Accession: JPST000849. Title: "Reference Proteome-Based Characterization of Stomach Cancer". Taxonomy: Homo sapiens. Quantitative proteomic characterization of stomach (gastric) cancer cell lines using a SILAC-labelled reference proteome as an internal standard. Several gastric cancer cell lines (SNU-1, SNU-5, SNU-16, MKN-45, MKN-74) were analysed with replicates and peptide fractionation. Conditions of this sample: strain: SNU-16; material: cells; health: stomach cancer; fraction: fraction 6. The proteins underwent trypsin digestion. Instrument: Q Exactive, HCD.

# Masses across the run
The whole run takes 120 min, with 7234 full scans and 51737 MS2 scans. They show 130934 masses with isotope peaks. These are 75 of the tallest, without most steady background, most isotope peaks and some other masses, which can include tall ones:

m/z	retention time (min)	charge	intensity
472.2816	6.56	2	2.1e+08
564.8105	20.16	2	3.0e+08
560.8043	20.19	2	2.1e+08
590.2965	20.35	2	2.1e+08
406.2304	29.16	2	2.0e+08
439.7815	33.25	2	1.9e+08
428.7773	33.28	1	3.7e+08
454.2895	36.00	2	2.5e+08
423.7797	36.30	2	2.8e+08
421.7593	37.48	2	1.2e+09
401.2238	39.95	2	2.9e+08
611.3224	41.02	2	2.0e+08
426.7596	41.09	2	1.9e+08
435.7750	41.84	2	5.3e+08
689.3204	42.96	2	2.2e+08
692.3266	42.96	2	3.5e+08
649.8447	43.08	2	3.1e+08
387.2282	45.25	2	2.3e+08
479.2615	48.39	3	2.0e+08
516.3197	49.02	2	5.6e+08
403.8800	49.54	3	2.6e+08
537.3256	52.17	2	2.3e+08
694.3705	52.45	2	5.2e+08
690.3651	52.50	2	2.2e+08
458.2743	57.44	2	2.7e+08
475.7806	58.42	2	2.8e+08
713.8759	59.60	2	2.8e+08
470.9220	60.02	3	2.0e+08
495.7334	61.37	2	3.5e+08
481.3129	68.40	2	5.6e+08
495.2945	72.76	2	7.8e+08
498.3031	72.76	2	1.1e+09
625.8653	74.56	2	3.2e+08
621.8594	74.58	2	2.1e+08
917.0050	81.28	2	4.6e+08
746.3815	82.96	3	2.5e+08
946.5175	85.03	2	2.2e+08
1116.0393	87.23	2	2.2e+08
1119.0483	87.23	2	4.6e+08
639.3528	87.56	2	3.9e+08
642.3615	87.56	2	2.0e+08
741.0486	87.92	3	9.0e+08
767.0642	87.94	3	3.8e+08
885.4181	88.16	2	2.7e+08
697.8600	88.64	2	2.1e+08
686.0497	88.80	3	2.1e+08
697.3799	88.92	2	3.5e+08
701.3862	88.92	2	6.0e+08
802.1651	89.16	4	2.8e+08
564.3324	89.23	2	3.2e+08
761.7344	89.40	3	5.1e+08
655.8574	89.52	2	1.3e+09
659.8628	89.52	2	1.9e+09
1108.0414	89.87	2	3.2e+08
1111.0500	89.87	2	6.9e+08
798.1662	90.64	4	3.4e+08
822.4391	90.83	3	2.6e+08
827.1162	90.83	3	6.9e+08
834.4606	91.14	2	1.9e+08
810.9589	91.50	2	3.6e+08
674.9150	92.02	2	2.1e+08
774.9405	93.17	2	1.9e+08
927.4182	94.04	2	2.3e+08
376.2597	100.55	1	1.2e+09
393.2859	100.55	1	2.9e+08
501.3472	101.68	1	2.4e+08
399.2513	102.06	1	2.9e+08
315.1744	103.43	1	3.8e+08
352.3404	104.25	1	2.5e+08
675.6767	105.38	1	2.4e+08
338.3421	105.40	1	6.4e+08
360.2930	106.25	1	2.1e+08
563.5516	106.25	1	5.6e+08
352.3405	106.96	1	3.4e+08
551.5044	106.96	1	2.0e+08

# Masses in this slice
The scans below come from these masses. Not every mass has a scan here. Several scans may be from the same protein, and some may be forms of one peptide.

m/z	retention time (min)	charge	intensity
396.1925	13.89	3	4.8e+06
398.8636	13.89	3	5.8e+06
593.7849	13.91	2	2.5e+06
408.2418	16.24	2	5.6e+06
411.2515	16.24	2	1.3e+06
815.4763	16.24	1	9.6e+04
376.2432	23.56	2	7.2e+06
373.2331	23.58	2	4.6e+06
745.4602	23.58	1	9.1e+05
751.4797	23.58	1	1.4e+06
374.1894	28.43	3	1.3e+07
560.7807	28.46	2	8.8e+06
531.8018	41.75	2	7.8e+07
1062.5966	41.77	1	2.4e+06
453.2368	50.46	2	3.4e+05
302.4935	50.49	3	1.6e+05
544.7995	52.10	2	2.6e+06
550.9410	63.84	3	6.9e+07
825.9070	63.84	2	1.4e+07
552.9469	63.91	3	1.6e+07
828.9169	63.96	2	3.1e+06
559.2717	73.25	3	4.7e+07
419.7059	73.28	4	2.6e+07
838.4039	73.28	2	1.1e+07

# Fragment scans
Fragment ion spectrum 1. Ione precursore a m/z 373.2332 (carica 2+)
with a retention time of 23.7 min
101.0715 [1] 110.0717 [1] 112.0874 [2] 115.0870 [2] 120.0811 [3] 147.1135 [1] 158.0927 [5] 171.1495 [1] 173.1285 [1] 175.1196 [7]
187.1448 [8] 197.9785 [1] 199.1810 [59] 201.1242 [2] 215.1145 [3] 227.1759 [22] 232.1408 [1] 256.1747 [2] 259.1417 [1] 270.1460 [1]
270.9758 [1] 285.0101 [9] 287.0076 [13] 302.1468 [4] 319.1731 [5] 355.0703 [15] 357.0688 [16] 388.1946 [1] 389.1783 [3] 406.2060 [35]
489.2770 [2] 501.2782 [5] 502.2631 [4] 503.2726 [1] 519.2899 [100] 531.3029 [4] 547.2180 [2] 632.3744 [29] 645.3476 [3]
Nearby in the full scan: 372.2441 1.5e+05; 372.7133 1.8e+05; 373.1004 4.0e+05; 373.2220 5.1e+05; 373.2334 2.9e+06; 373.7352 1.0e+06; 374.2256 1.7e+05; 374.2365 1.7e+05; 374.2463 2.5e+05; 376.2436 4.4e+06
Proposed peptide: ILLSSGR - 0.95
Identified fragments: 175.1196 (y(1)); 232.1408 (y(2)); 319.1731 (y(3)); 406.2060 (y(4)); 519.2899 (y(5)); 632.3744 (y(6)); 227.1759 (b(2)); 158.0927 (y(1)-NH3); 215.1145 (y(2)-NH3); 302.1468 (y(3)-NH3); 388.1946 (y(4)-H2O); 389.1783 (y(4)-NH3); 501.2782 (y(5)-H2O); 502.2631 (y(5)-NH3); 199.1810 (a(2)); 173.1285 (internal LS-CO); 201.1242 (internal LS); 112.0874 (Imm-R-NH3)

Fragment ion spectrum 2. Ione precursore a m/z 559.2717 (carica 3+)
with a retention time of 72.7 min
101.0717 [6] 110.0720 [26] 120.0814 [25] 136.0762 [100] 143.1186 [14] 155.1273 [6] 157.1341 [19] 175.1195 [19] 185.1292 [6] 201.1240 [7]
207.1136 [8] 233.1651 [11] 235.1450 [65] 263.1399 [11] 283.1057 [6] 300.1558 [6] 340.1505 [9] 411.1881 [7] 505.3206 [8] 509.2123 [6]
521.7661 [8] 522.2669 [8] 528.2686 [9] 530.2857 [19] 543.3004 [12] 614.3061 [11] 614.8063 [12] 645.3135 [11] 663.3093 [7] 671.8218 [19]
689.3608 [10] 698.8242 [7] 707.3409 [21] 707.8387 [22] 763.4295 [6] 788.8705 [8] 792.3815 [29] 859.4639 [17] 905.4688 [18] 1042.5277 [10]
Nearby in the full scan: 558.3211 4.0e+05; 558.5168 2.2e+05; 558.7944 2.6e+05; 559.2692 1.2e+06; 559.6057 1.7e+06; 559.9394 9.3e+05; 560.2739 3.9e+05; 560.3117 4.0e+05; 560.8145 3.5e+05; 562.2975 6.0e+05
Proposed peptide: VYAN[Deamidated]GQHLFDFAHR - 0.95
Identified fragments: 175.1195 (y(1)); 530.2857 (y(4)); 645.3135 (y(5)); 792.3815 (y(6)); 905.4688 (y(7)); 1042.5277 (y(8)); 521.7661 (y(8) 2+); 614.3061 (y(10) 2+); 671.8218 (y(11) 2+); 707.3409 (y(12) 2+); 788.8705 (y(13) 2+); 263.1399 (b(2)); 663.3093 (y(11)-NH3 2+); 698.8242 (y(12)-NH3 2+); 235.1450 (a(2)); 101.0717 (Imm-Q); 110.0720 (Imm-H); 120.0814 (Imm-F); 136.0762 (Imm-Y); 522.2669 (y(8) 2+ iso1); 614.8063 (y(10) 2+ iso1); 707.8387 (y(12) 2+ iso1)

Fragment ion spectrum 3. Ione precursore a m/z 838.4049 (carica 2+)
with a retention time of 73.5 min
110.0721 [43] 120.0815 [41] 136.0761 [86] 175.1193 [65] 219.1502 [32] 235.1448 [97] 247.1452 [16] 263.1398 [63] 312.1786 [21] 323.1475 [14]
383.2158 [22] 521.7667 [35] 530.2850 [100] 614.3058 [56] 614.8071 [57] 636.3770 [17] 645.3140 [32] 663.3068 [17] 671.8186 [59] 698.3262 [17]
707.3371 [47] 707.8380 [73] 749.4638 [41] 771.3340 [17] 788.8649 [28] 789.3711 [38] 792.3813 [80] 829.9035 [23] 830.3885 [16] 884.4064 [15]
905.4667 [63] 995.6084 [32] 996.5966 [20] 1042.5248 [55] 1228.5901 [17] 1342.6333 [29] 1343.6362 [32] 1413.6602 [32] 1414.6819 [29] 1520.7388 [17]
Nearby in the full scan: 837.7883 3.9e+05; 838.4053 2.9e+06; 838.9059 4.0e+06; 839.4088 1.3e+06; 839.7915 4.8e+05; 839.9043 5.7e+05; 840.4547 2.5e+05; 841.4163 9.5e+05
The same neutral mass as scan 2, in a different charge state. A modification may sit on another residue here, which would move the fragments between the two sites. Shared peaks include that scan's y(5), y(6), y(7), y(8), y(8) 2+, y(11) 2+, y(12) 2+ and y(13) 2+.
Proposed peptide: VYANGQ[Deamidated]HLFDFAHR - 0.55; alternatively VYAN[Deamidated]GQHLFDFAHR - 0.40
These differ only in where the modification sits.
Identified fragments for the leading candidate: 175.1193 (y(1)); 312.1786 (y(2)); 383.2158 (y(3)); 530.2850 (y(4)); 645.3140 (y(5)); 792.3813 (y(6)); 905.4667 (y(7)); 1042.5248 (y(8)); 521.7667 (y(8) 2+); 1228.5901 (y(10)); 1342.6333 (y(11)); 671.8186 (y(11) 2+); 1413.6602 (y(12)); 707.3371 (y(12) 2+); 788.8649 (y(13) 2+); 263.1398 (b(2)); 663.3068 (y(11)-NH3 2+); 235.1448 (a(2)); 110.0721 (Imm-H); 120.0815 (Imm-F); 136.0761 (Imm-Y); 707.8380 (y(12) 2+ iso1); 789.3711 (y(13) 2+ iso1); 1343.6362 (y(11) iso1)

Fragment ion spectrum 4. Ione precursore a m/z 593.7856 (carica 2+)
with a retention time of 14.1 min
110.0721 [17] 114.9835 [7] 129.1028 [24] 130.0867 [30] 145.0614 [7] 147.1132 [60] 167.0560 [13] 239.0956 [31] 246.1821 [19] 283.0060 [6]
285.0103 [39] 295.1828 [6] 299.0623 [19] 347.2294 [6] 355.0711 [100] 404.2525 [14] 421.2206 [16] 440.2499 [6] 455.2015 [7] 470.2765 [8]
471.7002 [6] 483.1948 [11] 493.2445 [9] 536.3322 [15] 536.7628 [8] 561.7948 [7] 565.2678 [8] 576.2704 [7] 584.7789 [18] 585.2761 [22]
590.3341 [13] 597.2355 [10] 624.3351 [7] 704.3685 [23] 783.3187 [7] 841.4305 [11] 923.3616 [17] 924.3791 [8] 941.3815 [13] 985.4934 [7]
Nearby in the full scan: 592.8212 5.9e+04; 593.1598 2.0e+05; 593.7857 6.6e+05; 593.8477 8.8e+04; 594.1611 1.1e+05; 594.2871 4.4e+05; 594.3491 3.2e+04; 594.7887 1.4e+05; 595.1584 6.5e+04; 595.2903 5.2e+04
Proposed peptide: GGSGSHNWGTVK - 0.99
Identified fragments: 147.1132 (y(1)); 246.1821 (y(2)); 347.2294 (y(3)); 404.2525 (y(4)); 590.3341 (y(5)); 704.3685 (y(6)); 841.4305 (y(7)); 421.2206 (y(7) 2+); 985.4934 (y(9)); 493.2445 (y(9) 2+); 536.7628 (y(10) 2+); 565.2678 (y(11) 2+); 483.1948 (b(6)); 597.2355 (b(7)); 783.3187 (b(8)); 941.3815 (b(10)); 129.1028 (y(1)-H2O); 130.0867 (y(1)-NH3); 923.3616 (b(10)-H2O); 455.2015 (a(6)); 584.7789 (precursor-H2O 2+); 585.2761 (precursor-NH3 2+); 145.0614 (internal GS); 110.0721 (Imm-H)

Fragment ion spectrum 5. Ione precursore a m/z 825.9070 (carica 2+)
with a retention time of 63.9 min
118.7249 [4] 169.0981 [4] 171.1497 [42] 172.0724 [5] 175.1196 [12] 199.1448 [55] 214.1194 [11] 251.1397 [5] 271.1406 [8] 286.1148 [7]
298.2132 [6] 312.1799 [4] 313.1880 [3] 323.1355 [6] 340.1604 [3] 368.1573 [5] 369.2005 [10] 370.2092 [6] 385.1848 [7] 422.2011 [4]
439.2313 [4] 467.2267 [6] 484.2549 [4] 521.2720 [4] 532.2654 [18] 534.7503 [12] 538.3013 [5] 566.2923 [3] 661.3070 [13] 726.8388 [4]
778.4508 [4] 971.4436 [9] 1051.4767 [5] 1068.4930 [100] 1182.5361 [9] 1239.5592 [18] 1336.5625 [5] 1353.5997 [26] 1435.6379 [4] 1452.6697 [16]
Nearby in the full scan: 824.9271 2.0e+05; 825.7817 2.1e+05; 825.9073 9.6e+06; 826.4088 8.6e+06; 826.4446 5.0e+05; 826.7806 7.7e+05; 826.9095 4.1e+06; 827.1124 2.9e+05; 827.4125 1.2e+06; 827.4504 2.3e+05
Proposed peptide: VVVNGNPFYEYGHR - 0.99
Identified fragments: 175.1196 (y(1)); 312.1799 (y(2)); 369.2005 (y(3)); 532.2654 (y(4)); 661.3070 (y(5)); 971.4436 (y(7)); 1068.4930 (y(8)); 534.7503 (y(8) 2+); 1182.5361 (y(9)); 1239.5592 (y(10)); 1353.5997 (y(11)); 1452.6697 (y(12)); 726.8388 (y(12) 2+); 199.1448 (b(2)); 298.2132 (b(3)); 1435.6379 (y(12)-NH3); 566.2923 (b(6)-NH3); 171.1497 (a(2)); 172.0724 (internal NG); 214.1194 (internal VN); 271.1406 (internal VNG); 286.1148 (internal NGN); 313.1880 (internal VVN); 370.2092 (internal VVNG); 385.1848 (internal VNGN)

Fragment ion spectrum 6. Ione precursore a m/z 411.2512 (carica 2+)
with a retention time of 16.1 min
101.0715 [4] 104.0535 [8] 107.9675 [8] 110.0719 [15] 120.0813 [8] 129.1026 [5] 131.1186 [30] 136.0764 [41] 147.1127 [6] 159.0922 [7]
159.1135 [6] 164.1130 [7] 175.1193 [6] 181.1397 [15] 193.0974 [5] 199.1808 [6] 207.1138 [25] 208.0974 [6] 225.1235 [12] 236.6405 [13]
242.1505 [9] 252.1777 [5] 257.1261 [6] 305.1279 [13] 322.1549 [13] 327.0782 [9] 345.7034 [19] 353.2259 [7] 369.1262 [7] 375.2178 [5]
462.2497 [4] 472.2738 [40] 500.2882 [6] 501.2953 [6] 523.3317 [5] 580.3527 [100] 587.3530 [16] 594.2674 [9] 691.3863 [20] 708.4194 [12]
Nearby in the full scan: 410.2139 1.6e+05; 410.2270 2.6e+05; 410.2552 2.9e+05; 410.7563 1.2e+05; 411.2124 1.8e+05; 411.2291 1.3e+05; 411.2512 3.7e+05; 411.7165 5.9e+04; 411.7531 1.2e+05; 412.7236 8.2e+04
Proposed peptide: LQGGLTAR[Label:13C(6)] - 0.99
Identified fragments: 181.1397 (y(1)); 252.1777 (y(2)); 353.2259 (y(3)); 523.3317 (y(5)); 580.3527 (y(6)); 708.4194 (y(7)); 242.1505 (b(2)); 164.1130 (y(1)-NH3); 691.3863 (y(7)-NH3); 345.7034 (y(7)-H2O 2+); 225.1235 (b(2)-NH3); 101.0715 (Imm-Q)

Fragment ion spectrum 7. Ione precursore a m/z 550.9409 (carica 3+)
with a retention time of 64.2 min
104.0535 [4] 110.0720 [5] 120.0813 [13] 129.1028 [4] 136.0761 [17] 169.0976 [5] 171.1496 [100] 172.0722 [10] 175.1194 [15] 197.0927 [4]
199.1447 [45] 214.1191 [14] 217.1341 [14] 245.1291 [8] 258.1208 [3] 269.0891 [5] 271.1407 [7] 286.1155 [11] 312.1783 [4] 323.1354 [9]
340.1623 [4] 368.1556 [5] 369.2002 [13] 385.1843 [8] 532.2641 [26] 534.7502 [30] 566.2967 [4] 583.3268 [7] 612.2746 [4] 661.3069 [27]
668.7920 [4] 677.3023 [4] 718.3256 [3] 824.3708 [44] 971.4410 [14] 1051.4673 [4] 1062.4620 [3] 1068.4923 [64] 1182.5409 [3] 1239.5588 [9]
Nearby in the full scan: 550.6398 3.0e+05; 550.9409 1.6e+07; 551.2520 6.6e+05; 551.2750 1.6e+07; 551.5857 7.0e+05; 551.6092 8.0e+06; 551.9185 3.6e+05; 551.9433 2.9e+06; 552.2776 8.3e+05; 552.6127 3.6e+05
Same neutral mass as scan 5, at another charge and at about the same time. The peaks in common include scan 5's y(3), y(4), y(5), y(7), y(8), y(8) 2+, y(9) and y(10).
Proposed peptide: VVVNGNPFYEYGHR - 0.99
Identified fragments: 175.1194 (y(1)); 312.1783 (y(2)); 369.2002 (y(3)); 532.2641 (y(4)); 661.3069 (y(5)); 824.3708 (y(6)); 971.4410 (y(7)); 1068.4923 (y(8)); 534.7502 (y(8) 2+); 1182.5409 (y(9)); 1239.5588 (y(10)); 677.3023 (y(11) 2+); 199.1447 (b(2)); 583.3268 (b(6)); 258.1208 (y(4)-NH3 2+); 1051.4673 (y(8)-NH3); 668.7920 (y(11)-NH3 2+); 718.3256 (y(12)-NH3 2+); 566.2967 (b(6)-NH3); 171.1496 (a(2)); 172.0722 (internal NG); 214.1191 (internal VN); 217.1341 (internal PF-CO); 245.1291 (internal PF); 271.1407 (internal VNG); 286.1155 (internal NGN); 385.1843 (internal VNGN); 110.0720 (Imm-H); 120.0813 (Imm-F); 136.0761 (Imm-Y)

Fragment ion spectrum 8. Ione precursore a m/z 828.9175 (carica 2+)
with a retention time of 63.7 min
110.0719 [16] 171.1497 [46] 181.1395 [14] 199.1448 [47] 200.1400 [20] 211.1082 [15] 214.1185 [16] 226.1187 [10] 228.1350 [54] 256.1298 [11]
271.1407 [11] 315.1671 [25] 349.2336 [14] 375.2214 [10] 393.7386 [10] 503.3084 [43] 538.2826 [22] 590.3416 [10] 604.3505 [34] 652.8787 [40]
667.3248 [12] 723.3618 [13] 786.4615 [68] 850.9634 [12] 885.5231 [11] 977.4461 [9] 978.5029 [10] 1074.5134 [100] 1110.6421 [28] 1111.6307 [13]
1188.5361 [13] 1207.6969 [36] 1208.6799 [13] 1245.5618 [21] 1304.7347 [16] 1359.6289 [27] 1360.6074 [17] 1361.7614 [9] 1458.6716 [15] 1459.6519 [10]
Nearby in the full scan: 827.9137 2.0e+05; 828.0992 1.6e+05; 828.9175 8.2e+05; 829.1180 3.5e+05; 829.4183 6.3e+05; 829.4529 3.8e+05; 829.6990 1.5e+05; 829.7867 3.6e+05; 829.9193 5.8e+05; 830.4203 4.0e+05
Against scan 7, this peptide measures about 6.02 Da heavier. Shared peaks include scan 7's b(2). Moved by the same mass: that scan's y(1) to 181.1395, y(3) to 375.2214, y(4) to 538.2826, y(5) to 667.3248, y(7) to 977.4461.
Proposed peptide: VVVNGNPFYEYGHR[Label:13C(6)] - 0.99
Identified fragments: 181.1395 (y(1)); 375.2214 (y(3)); 538.2826 (y(4)); 667.3248 (y(5)); 977.4461 (y(7)); 1074.5134 (y(8)); 1188.5361 (y(9)); 1245.5618 (y(10)); 1359.6289 (y(11)); 1458.6716 (y(12)); 199.1448 (b(2)); 1459.6519 (b(13)-NH3); 171.1497 (a(2)); 271.1407 (internal VNG); 110.0719 (Imm-H)

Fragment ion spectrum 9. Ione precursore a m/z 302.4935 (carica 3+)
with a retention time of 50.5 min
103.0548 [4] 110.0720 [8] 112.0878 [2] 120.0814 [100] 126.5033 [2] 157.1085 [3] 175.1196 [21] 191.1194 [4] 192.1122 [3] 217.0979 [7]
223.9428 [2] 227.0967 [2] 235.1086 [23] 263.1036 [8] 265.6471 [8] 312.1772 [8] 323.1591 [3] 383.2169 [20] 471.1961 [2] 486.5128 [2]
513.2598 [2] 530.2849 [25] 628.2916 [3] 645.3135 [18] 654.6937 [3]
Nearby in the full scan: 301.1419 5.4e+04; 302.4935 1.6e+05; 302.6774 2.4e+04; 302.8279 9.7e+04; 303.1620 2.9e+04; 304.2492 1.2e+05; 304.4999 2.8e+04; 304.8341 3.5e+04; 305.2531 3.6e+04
Against scan 2, this peptide measures about 770.33 Da lighter. Shared peaks include scan 2's y(1), y(4) and y(5).
Proposed peptide: LFDFAHR - 0.99
Identified fragments: 175.1196 (y(1)); 312.1772 (y(2)); 383.2169 (y(3)); 192.1122 (y(3) 2+); 530.2849 (y(4)); 265.6471 (y(4) 2+); 645.3135 (y(5)); 323.1591 (y(5) 2+); 157.1085 (y(1)-H2O); 513.2598 (y(4)-NH3); 628.2916 (y(5)-NH3); 235.1086 (internal FD-CO); 263.1036 (internal FD); 110.0720 (Imm-H); 112.0878 (Imm-R-NH3); 120.0814 (Imm-F)

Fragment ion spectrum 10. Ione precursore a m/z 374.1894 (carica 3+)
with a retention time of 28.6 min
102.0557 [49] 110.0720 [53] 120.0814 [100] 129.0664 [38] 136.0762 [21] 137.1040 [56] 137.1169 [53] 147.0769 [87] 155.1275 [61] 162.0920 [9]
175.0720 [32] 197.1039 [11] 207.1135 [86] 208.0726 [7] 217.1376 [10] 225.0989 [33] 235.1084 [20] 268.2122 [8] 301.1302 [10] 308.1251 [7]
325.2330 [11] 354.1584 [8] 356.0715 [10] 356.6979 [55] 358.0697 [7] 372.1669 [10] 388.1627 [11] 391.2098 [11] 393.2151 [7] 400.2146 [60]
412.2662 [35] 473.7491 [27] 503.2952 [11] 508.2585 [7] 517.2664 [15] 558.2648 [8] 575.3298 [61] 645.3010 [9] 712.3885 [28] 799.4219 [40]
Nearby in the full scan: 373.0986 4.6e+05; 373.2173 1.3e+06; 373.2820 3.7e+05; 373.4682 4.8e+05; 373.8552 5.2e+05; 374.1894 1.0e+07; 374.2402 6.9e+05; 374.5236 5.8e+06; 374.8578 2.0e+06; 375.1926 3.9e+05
Proposed peptide: SSFSHYSGLK[Label:13C(6)15N(2)] - 0.99
Identified fragments: 155.1275 (y(1)); 268.2122 (y(2)); 325.2330 (y(3)); 412.2662 (y(4)); 575.3298 (y(5)); 712.3885 (y(6)); 356.6979 (y(6) 2+); 799.4219 (y(7)); 400.2146 (y(7) 2+); 473.7491 (y(8) 2+); 517.2664 (y(9) 2+); 175.0720 (b(2)); 137.1169 (y(1)-H2O); 391.2098 (y(7)-H2O 2+); 508.2585 (y(9)-H2O 2+); 147.0769 (a(2)); 197.1039 (internal SH-CO); 207.1135 (internal SF-CO); 225.0989 (internal SH); 235.1084 (internal SF); 301.1302 (internal HY); 308.1251 (internal YSG); 354.1584 (internal FSH-H2O); 372.1669 (internal FSH); 388.1627 (internal SHY); 110.0720 (Imm-H); 120.0814 (Imm-F); 136.0762 (Imm-Y)

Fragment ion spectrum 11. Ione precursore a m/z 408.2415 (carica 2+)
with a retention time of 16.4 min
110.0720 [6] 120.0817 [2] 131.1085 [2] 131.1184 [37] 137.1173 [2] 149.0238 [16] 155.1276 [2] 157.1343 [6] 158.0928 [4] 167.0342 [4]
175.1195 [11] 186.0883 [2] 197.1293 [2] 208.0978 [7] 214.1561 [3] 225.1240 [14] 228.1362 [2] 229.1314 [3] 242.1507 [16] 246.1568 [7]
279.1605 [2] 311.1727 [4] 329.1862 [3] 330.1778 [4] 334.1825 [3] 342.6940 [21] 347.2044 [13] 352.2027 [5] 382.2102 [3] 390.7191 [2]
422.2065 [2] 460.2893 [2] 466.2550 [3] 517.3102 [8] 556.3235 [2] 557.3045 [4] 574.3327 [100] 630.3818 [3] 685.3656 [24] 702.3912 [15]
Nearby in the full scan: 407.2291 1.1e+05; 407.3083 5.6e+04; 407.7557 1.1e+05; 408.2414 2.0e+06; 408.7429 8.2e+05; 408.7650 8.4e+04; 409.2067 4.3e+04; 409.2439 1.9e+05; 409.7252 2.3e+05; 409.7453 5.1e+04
Compared with scan 6, this peptide measures about 6.02 Da lighter. Shared peaks include that scan's b(2). Moved by the same mass: scan 6's y(1) to 175.1195, y(2) to 246.1568, y(3) to 347.2044, y(5) to 517.3102, y(6) to 574.3327.
Proposed peptide: LQGGLTAR - 0.99
Identified fragments: 175.1195 (y(1)); 246.1568 (y(2)); 347.2044 (y(3)); 460.2893 (y(4)); 517.3102 (y(5)); 574.3327 (y(6)); 702.3912 (y(7)); 242.1507 (b(2)); 158.0928 (y(1)-NH3); 229.1314 (y(2)-NH3); 330.1778 (y(3)-NH3); 556.3235 (y(6)-H2O); 557.3045 (y(6)-NH3); 685.3656 (y(7)-NH3); 342.6940 (y(7)-H2O 2+); 225.1240 (b(2)-NH3); 214.1561 (a(2)); 186.0883 (internal QG); 228.1362 (internal GGL)

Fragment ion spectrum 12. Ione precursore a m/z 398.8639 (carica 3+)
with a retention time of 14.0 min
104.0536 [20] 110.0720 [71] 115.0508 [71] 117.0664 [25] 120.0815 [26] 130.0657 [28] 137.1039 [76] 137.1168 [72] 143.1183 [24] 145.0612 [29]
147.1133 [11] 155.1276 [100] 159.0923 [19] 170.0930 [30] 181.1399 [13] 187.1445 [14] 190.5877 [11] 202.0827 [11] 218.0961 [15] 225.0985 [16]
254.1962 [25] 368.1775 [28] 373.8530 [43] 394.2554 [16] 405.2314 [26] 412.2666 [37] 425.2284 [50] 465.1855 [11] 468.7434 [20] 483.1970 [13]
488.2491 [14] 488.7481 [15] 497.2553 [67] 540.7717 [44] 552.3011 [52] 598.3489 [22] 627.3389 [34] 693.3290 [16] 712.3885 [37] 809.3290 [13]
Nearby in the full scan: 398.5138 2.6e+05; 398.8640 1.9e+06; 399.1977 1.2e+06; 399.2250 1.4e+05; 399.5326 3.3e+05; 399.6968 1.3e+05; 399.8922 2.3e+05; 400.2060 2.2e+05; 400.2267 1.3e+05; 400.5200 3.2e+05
Relative to scan 4, this peptide measures about 8.01 Da heavier. The peaks in common include that scan's b(6). Shifted by that mass: scan 4's y(1) to 155.1276, y(2) to 254.1962, y(4) to 412.2666, y(5) to 598.3489, y(6) to 712.3885.
Proposed peptide: GGSGSHNWGTVK[Label:13C(6)15N(2)] - 0.99
Identified fragments: 155.1276 (y(1)); 254.1962 (y(2)); 412.2666 (y(4)); 598.3489 (y(5)); 712.3885 (y(6)); 425.2284 (y(7) 2+); 468.7434 (y(8) 2+); 497.2553 (y(9) 2+); 540.7717 (y(10) 2+); 115.0508 (b(2)); 202.0827 (b(3)); 483.1970 (b(6)); 137.1168 (y(1)-H2O); 394.2554 (y(4)-H2O); 488.2491 (y(9)-H2O 2+); 465.1855 (b(6)-H2O); 117.0664 (internal GS-CO); 145.0612 (internal GS); 225.0985 (internal SH); 110.0720 (Imm-H); 159.0923 (Imm-W); 488.7481 (y(9)-H2O 2+ iso1)

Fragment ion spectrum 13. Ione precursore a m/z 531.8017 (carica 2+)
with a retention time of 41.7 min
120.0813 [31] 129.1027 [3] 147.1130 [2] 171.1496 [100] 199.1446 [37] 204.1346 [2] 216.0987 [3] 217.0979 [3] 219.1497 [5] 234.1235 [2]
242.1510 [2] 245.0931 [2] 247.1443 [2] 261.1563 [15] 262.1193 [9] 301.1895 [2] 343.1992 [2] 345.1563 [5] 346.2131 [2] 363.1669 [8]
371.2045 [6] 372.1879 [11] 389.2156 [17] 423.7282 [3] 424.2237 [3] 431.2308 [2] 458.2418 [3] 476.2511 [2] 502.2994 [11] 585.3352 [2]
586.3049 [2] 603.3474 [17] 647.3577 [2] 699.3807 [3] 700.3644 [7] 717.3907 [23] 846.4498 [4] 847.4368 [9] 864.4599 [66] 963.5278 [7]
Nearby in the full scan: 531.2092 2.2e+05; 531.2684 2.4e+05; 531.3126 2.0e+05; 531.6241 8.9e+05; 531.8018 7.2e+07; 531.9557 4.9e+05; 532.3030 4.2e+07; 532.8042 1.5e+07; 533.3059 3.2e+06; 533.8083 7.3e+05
Proposed peptide: VVFNTLQGGK - 0.99
Identified fragments: 147.1130 (y(1)); 204.1346 (y(2)); 261.1563 (y(3)); 389.2156 (y(4)); 502.2994 (y(5)); 603.3474 (y(6)); 717.3907 (y(7)); 864.4599 (y(8)); 963.5278 (y(9)); 199.1446 (b(2)); 346.2131 (b(3)); 129.1027 (y(1)-H2O); 371.2045 (y(4)-H2O); 372.1879 (y(4)-NH3); 585.3352 (y(6)-H2O); 699.3807 (y(7)-H2O); 700.3644 (y(7)-NH3); 846.4498 (y(8)-H2O); 847.4368 (y(8)-NH3); 423.7282 (y(8)-H2O 2+); 424.2237 (y(8)-NH3 2+); 171.1496 (a(2)); 216.0987 (internal NT); 219.1497 (internal VF-CO); 234.1235 (internal FN-CO); 242.1510 (internal LQ); 247.1443 (internal VF); 262.1193 (internal FN); 343.1992 (internal TLQ); 345.1563 (internal FNT-H2O); 363.1669 (internal FNT); 476.2511 (internal FNTL); 120.0813 (Imm-F)

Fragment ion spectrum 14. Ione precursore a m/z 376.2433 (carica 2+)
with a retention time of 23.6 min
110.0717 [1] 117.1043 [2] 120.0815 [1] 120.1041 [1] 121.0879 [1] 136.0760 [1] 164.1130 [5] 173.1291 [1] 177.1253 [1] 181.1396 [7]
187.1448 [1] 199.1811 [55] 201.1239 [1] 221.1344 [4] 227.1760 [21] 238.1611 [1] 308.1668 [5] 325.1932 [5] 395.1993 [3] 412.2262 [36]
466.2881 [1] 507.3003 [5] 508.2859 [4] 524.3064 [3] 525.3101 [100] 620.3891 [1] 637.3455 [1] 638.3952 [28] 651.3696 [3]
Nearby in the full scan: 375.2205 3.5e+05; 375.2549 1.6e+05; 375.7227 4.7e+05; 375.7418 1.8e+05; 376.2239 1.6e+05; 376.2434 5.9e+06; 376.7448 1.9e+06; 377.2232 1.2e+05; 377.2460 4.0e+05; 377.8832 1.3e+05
Against scan 1, this peptide measures about 6.02 Da heavier. Shared peaks include scan 1's b(2). Moved by the same mass: that scan's y(1) to 181.1396, y(2) to 238.1611, y(3) to 325.1932, y(4) to 412.2262, y(5) to 525.3101.
Proposed peptide: ILLSSGR[Label:13C(6)] - 0.98
Identified fragments: 181.1396 (y(1)); 238.1611 (y(2)); 325.1932 (y(3)); 412.2262 (y(4)); 525.3101 (y(5)); 638.3952 (y(6)); 227.1760 (b(2)); 164.1130 (y(1)-NH3); 221.1344 (y(2)-NH3); 308.1668 (y(3)-NH3); 395.1993 (y(4)-NH3); 507.3003 (y(5)-H2O); 508.2859 (y(5)-NH3); 620.3891 (y(6)-H2O); 199.1811 (a(2)); 173.1291 (internal LS-CO); 201.1239 (internal LS)

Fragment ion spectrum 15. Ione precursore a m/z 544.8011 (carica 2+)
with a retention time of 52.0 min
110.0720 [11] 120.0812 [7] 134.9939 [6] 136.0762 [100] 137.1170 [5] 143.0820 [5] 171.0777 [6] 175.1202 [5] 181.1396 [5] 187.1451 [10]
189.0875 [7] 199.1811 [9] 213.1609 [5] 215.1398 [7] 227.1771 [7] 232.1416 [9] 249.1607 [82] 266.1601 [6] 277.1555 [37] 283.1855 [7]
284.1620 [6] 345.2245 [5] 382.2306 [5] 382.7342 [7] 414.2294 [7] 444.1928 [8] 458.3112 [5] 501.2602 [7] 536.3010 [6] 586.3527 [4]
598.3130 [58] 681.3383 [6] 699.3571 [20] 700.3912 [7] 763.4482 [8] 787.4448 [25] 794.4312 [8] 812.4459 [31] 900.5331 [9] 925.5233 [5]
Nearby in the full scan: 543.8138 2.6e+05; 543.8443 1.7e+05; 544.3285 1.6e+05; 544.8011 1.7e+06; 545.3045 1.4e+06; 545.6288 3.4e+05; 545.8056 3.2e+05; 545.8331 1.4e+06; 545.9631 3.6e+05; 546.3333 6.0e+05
Proposed peptide: YLLTPSMQK[Label:13C(6)15N(2)] - 0.99
Identified fragments: 283.1855 (y(2)); 414.2294 (y(3)); 501.2602 (y(4)); 598.3130 (y(5)); 699.3571 (y(6)); 812.4459 (y(7)); 925.5233 (y(8)); 277.1555 (b(2)); 137.1170 (y(1)-H2O); 266.1601 (y(2)-NH3); 794.4312 (y(7)-H2O); 249.1607 (a(2)); 187.1451 (internal LT-CO); 199.1811 (internal LL-CO); 215.1398 (internal LT); 227.1771 (internal LL); 444.1928 (internal PSMQ); 136.0762 (Imm-Y)

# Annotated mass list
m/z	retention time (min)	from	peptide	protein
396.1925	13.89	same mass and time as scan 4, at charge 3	GGSGSHNWGTVK	SERBP1
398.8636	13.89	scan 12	GGSGSHNWGTVK[Label:13C(6)15N(2)]	SERBP1
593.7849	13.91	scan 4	GGSGSHNWGTVK	SERBP1
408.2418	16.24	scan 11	LQGGLTAR	LGALS4
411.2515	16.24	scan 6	LQGGLTAR[Label:13C(6)]	LGALS4
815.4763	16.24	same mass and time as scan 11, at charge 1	LQGGLTAR	LGALS4
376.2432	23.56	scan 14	ILLSSGR[Label:13C(6)]	CCT2 (or a close relative)
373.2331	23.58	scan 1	ILLSSGR	CCT2 (or a close relative)
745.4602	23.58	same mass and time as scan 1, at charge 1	ILLSSGR	CCT2 (or a close relative)
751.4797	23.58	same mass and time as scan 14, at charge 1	ILLSSGR[Label:13C(6)]	CCT2 (or a close relative)
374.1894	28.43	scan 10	SSFSHYSGLK[Label:13C(6)15N(2)]	SERBP1
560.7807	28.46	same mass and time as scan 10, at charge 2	SSFSHYSGLK[Label:13C(6)15N(2)]	SERBP1
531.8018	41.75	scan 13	VVFNTLQGGK	LGALS4
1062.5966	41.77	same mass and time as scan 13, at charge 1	VVFNTLQGGK	LGALS4
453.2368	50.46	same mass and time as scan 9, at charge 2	LFDFAHR	LGALS4
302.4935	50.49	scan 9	LFDFAHR	LGALS4
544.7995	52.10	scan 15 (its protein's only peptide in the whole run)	YLLTPSMQK[Label:13C(6)15N(2)]	PSMG2 (rests on one peptide)
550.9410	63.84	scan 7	VVVNGNPFYEYGHR	LGALS4
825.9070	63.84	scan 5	VVVNGNPFYEYGHR	LGALS4
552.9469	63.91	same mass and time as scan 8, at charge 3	VVVNGNPFYEYGHR[Label:13C(6)]	LGALS4
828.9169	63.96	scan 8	VVVNGNPFYEYGHR[Label:13C(6)]	LGALS4
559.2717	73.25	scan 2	VYAN[Deamidated]GQHLFDFAHR	LGALS4
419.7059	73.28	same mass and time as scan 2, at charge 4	VYAN[Deamidated]GQHLFDFAHR	LGALS4
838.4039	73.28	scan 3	VYANGQ[Deamidated]HLFDFAHR (site uncertain)	LGALS4

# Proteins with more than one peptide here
- Scans 2, 3, 5, 6, 7, 8, 9, 11 and 13: 5 peptides of Galectin-4 (LGALS4, P56470). These scans cover residues 74-83, 114-127, 198-205 and 287-300 of its 323 residues.
- Scans 4, 10 and 12: 2 peptides of SERPINE1 mRNA-binding protein 1 (SERBP1, Q8NC51). These scans cover residues 202-211 and 217-228 of its 408 residues.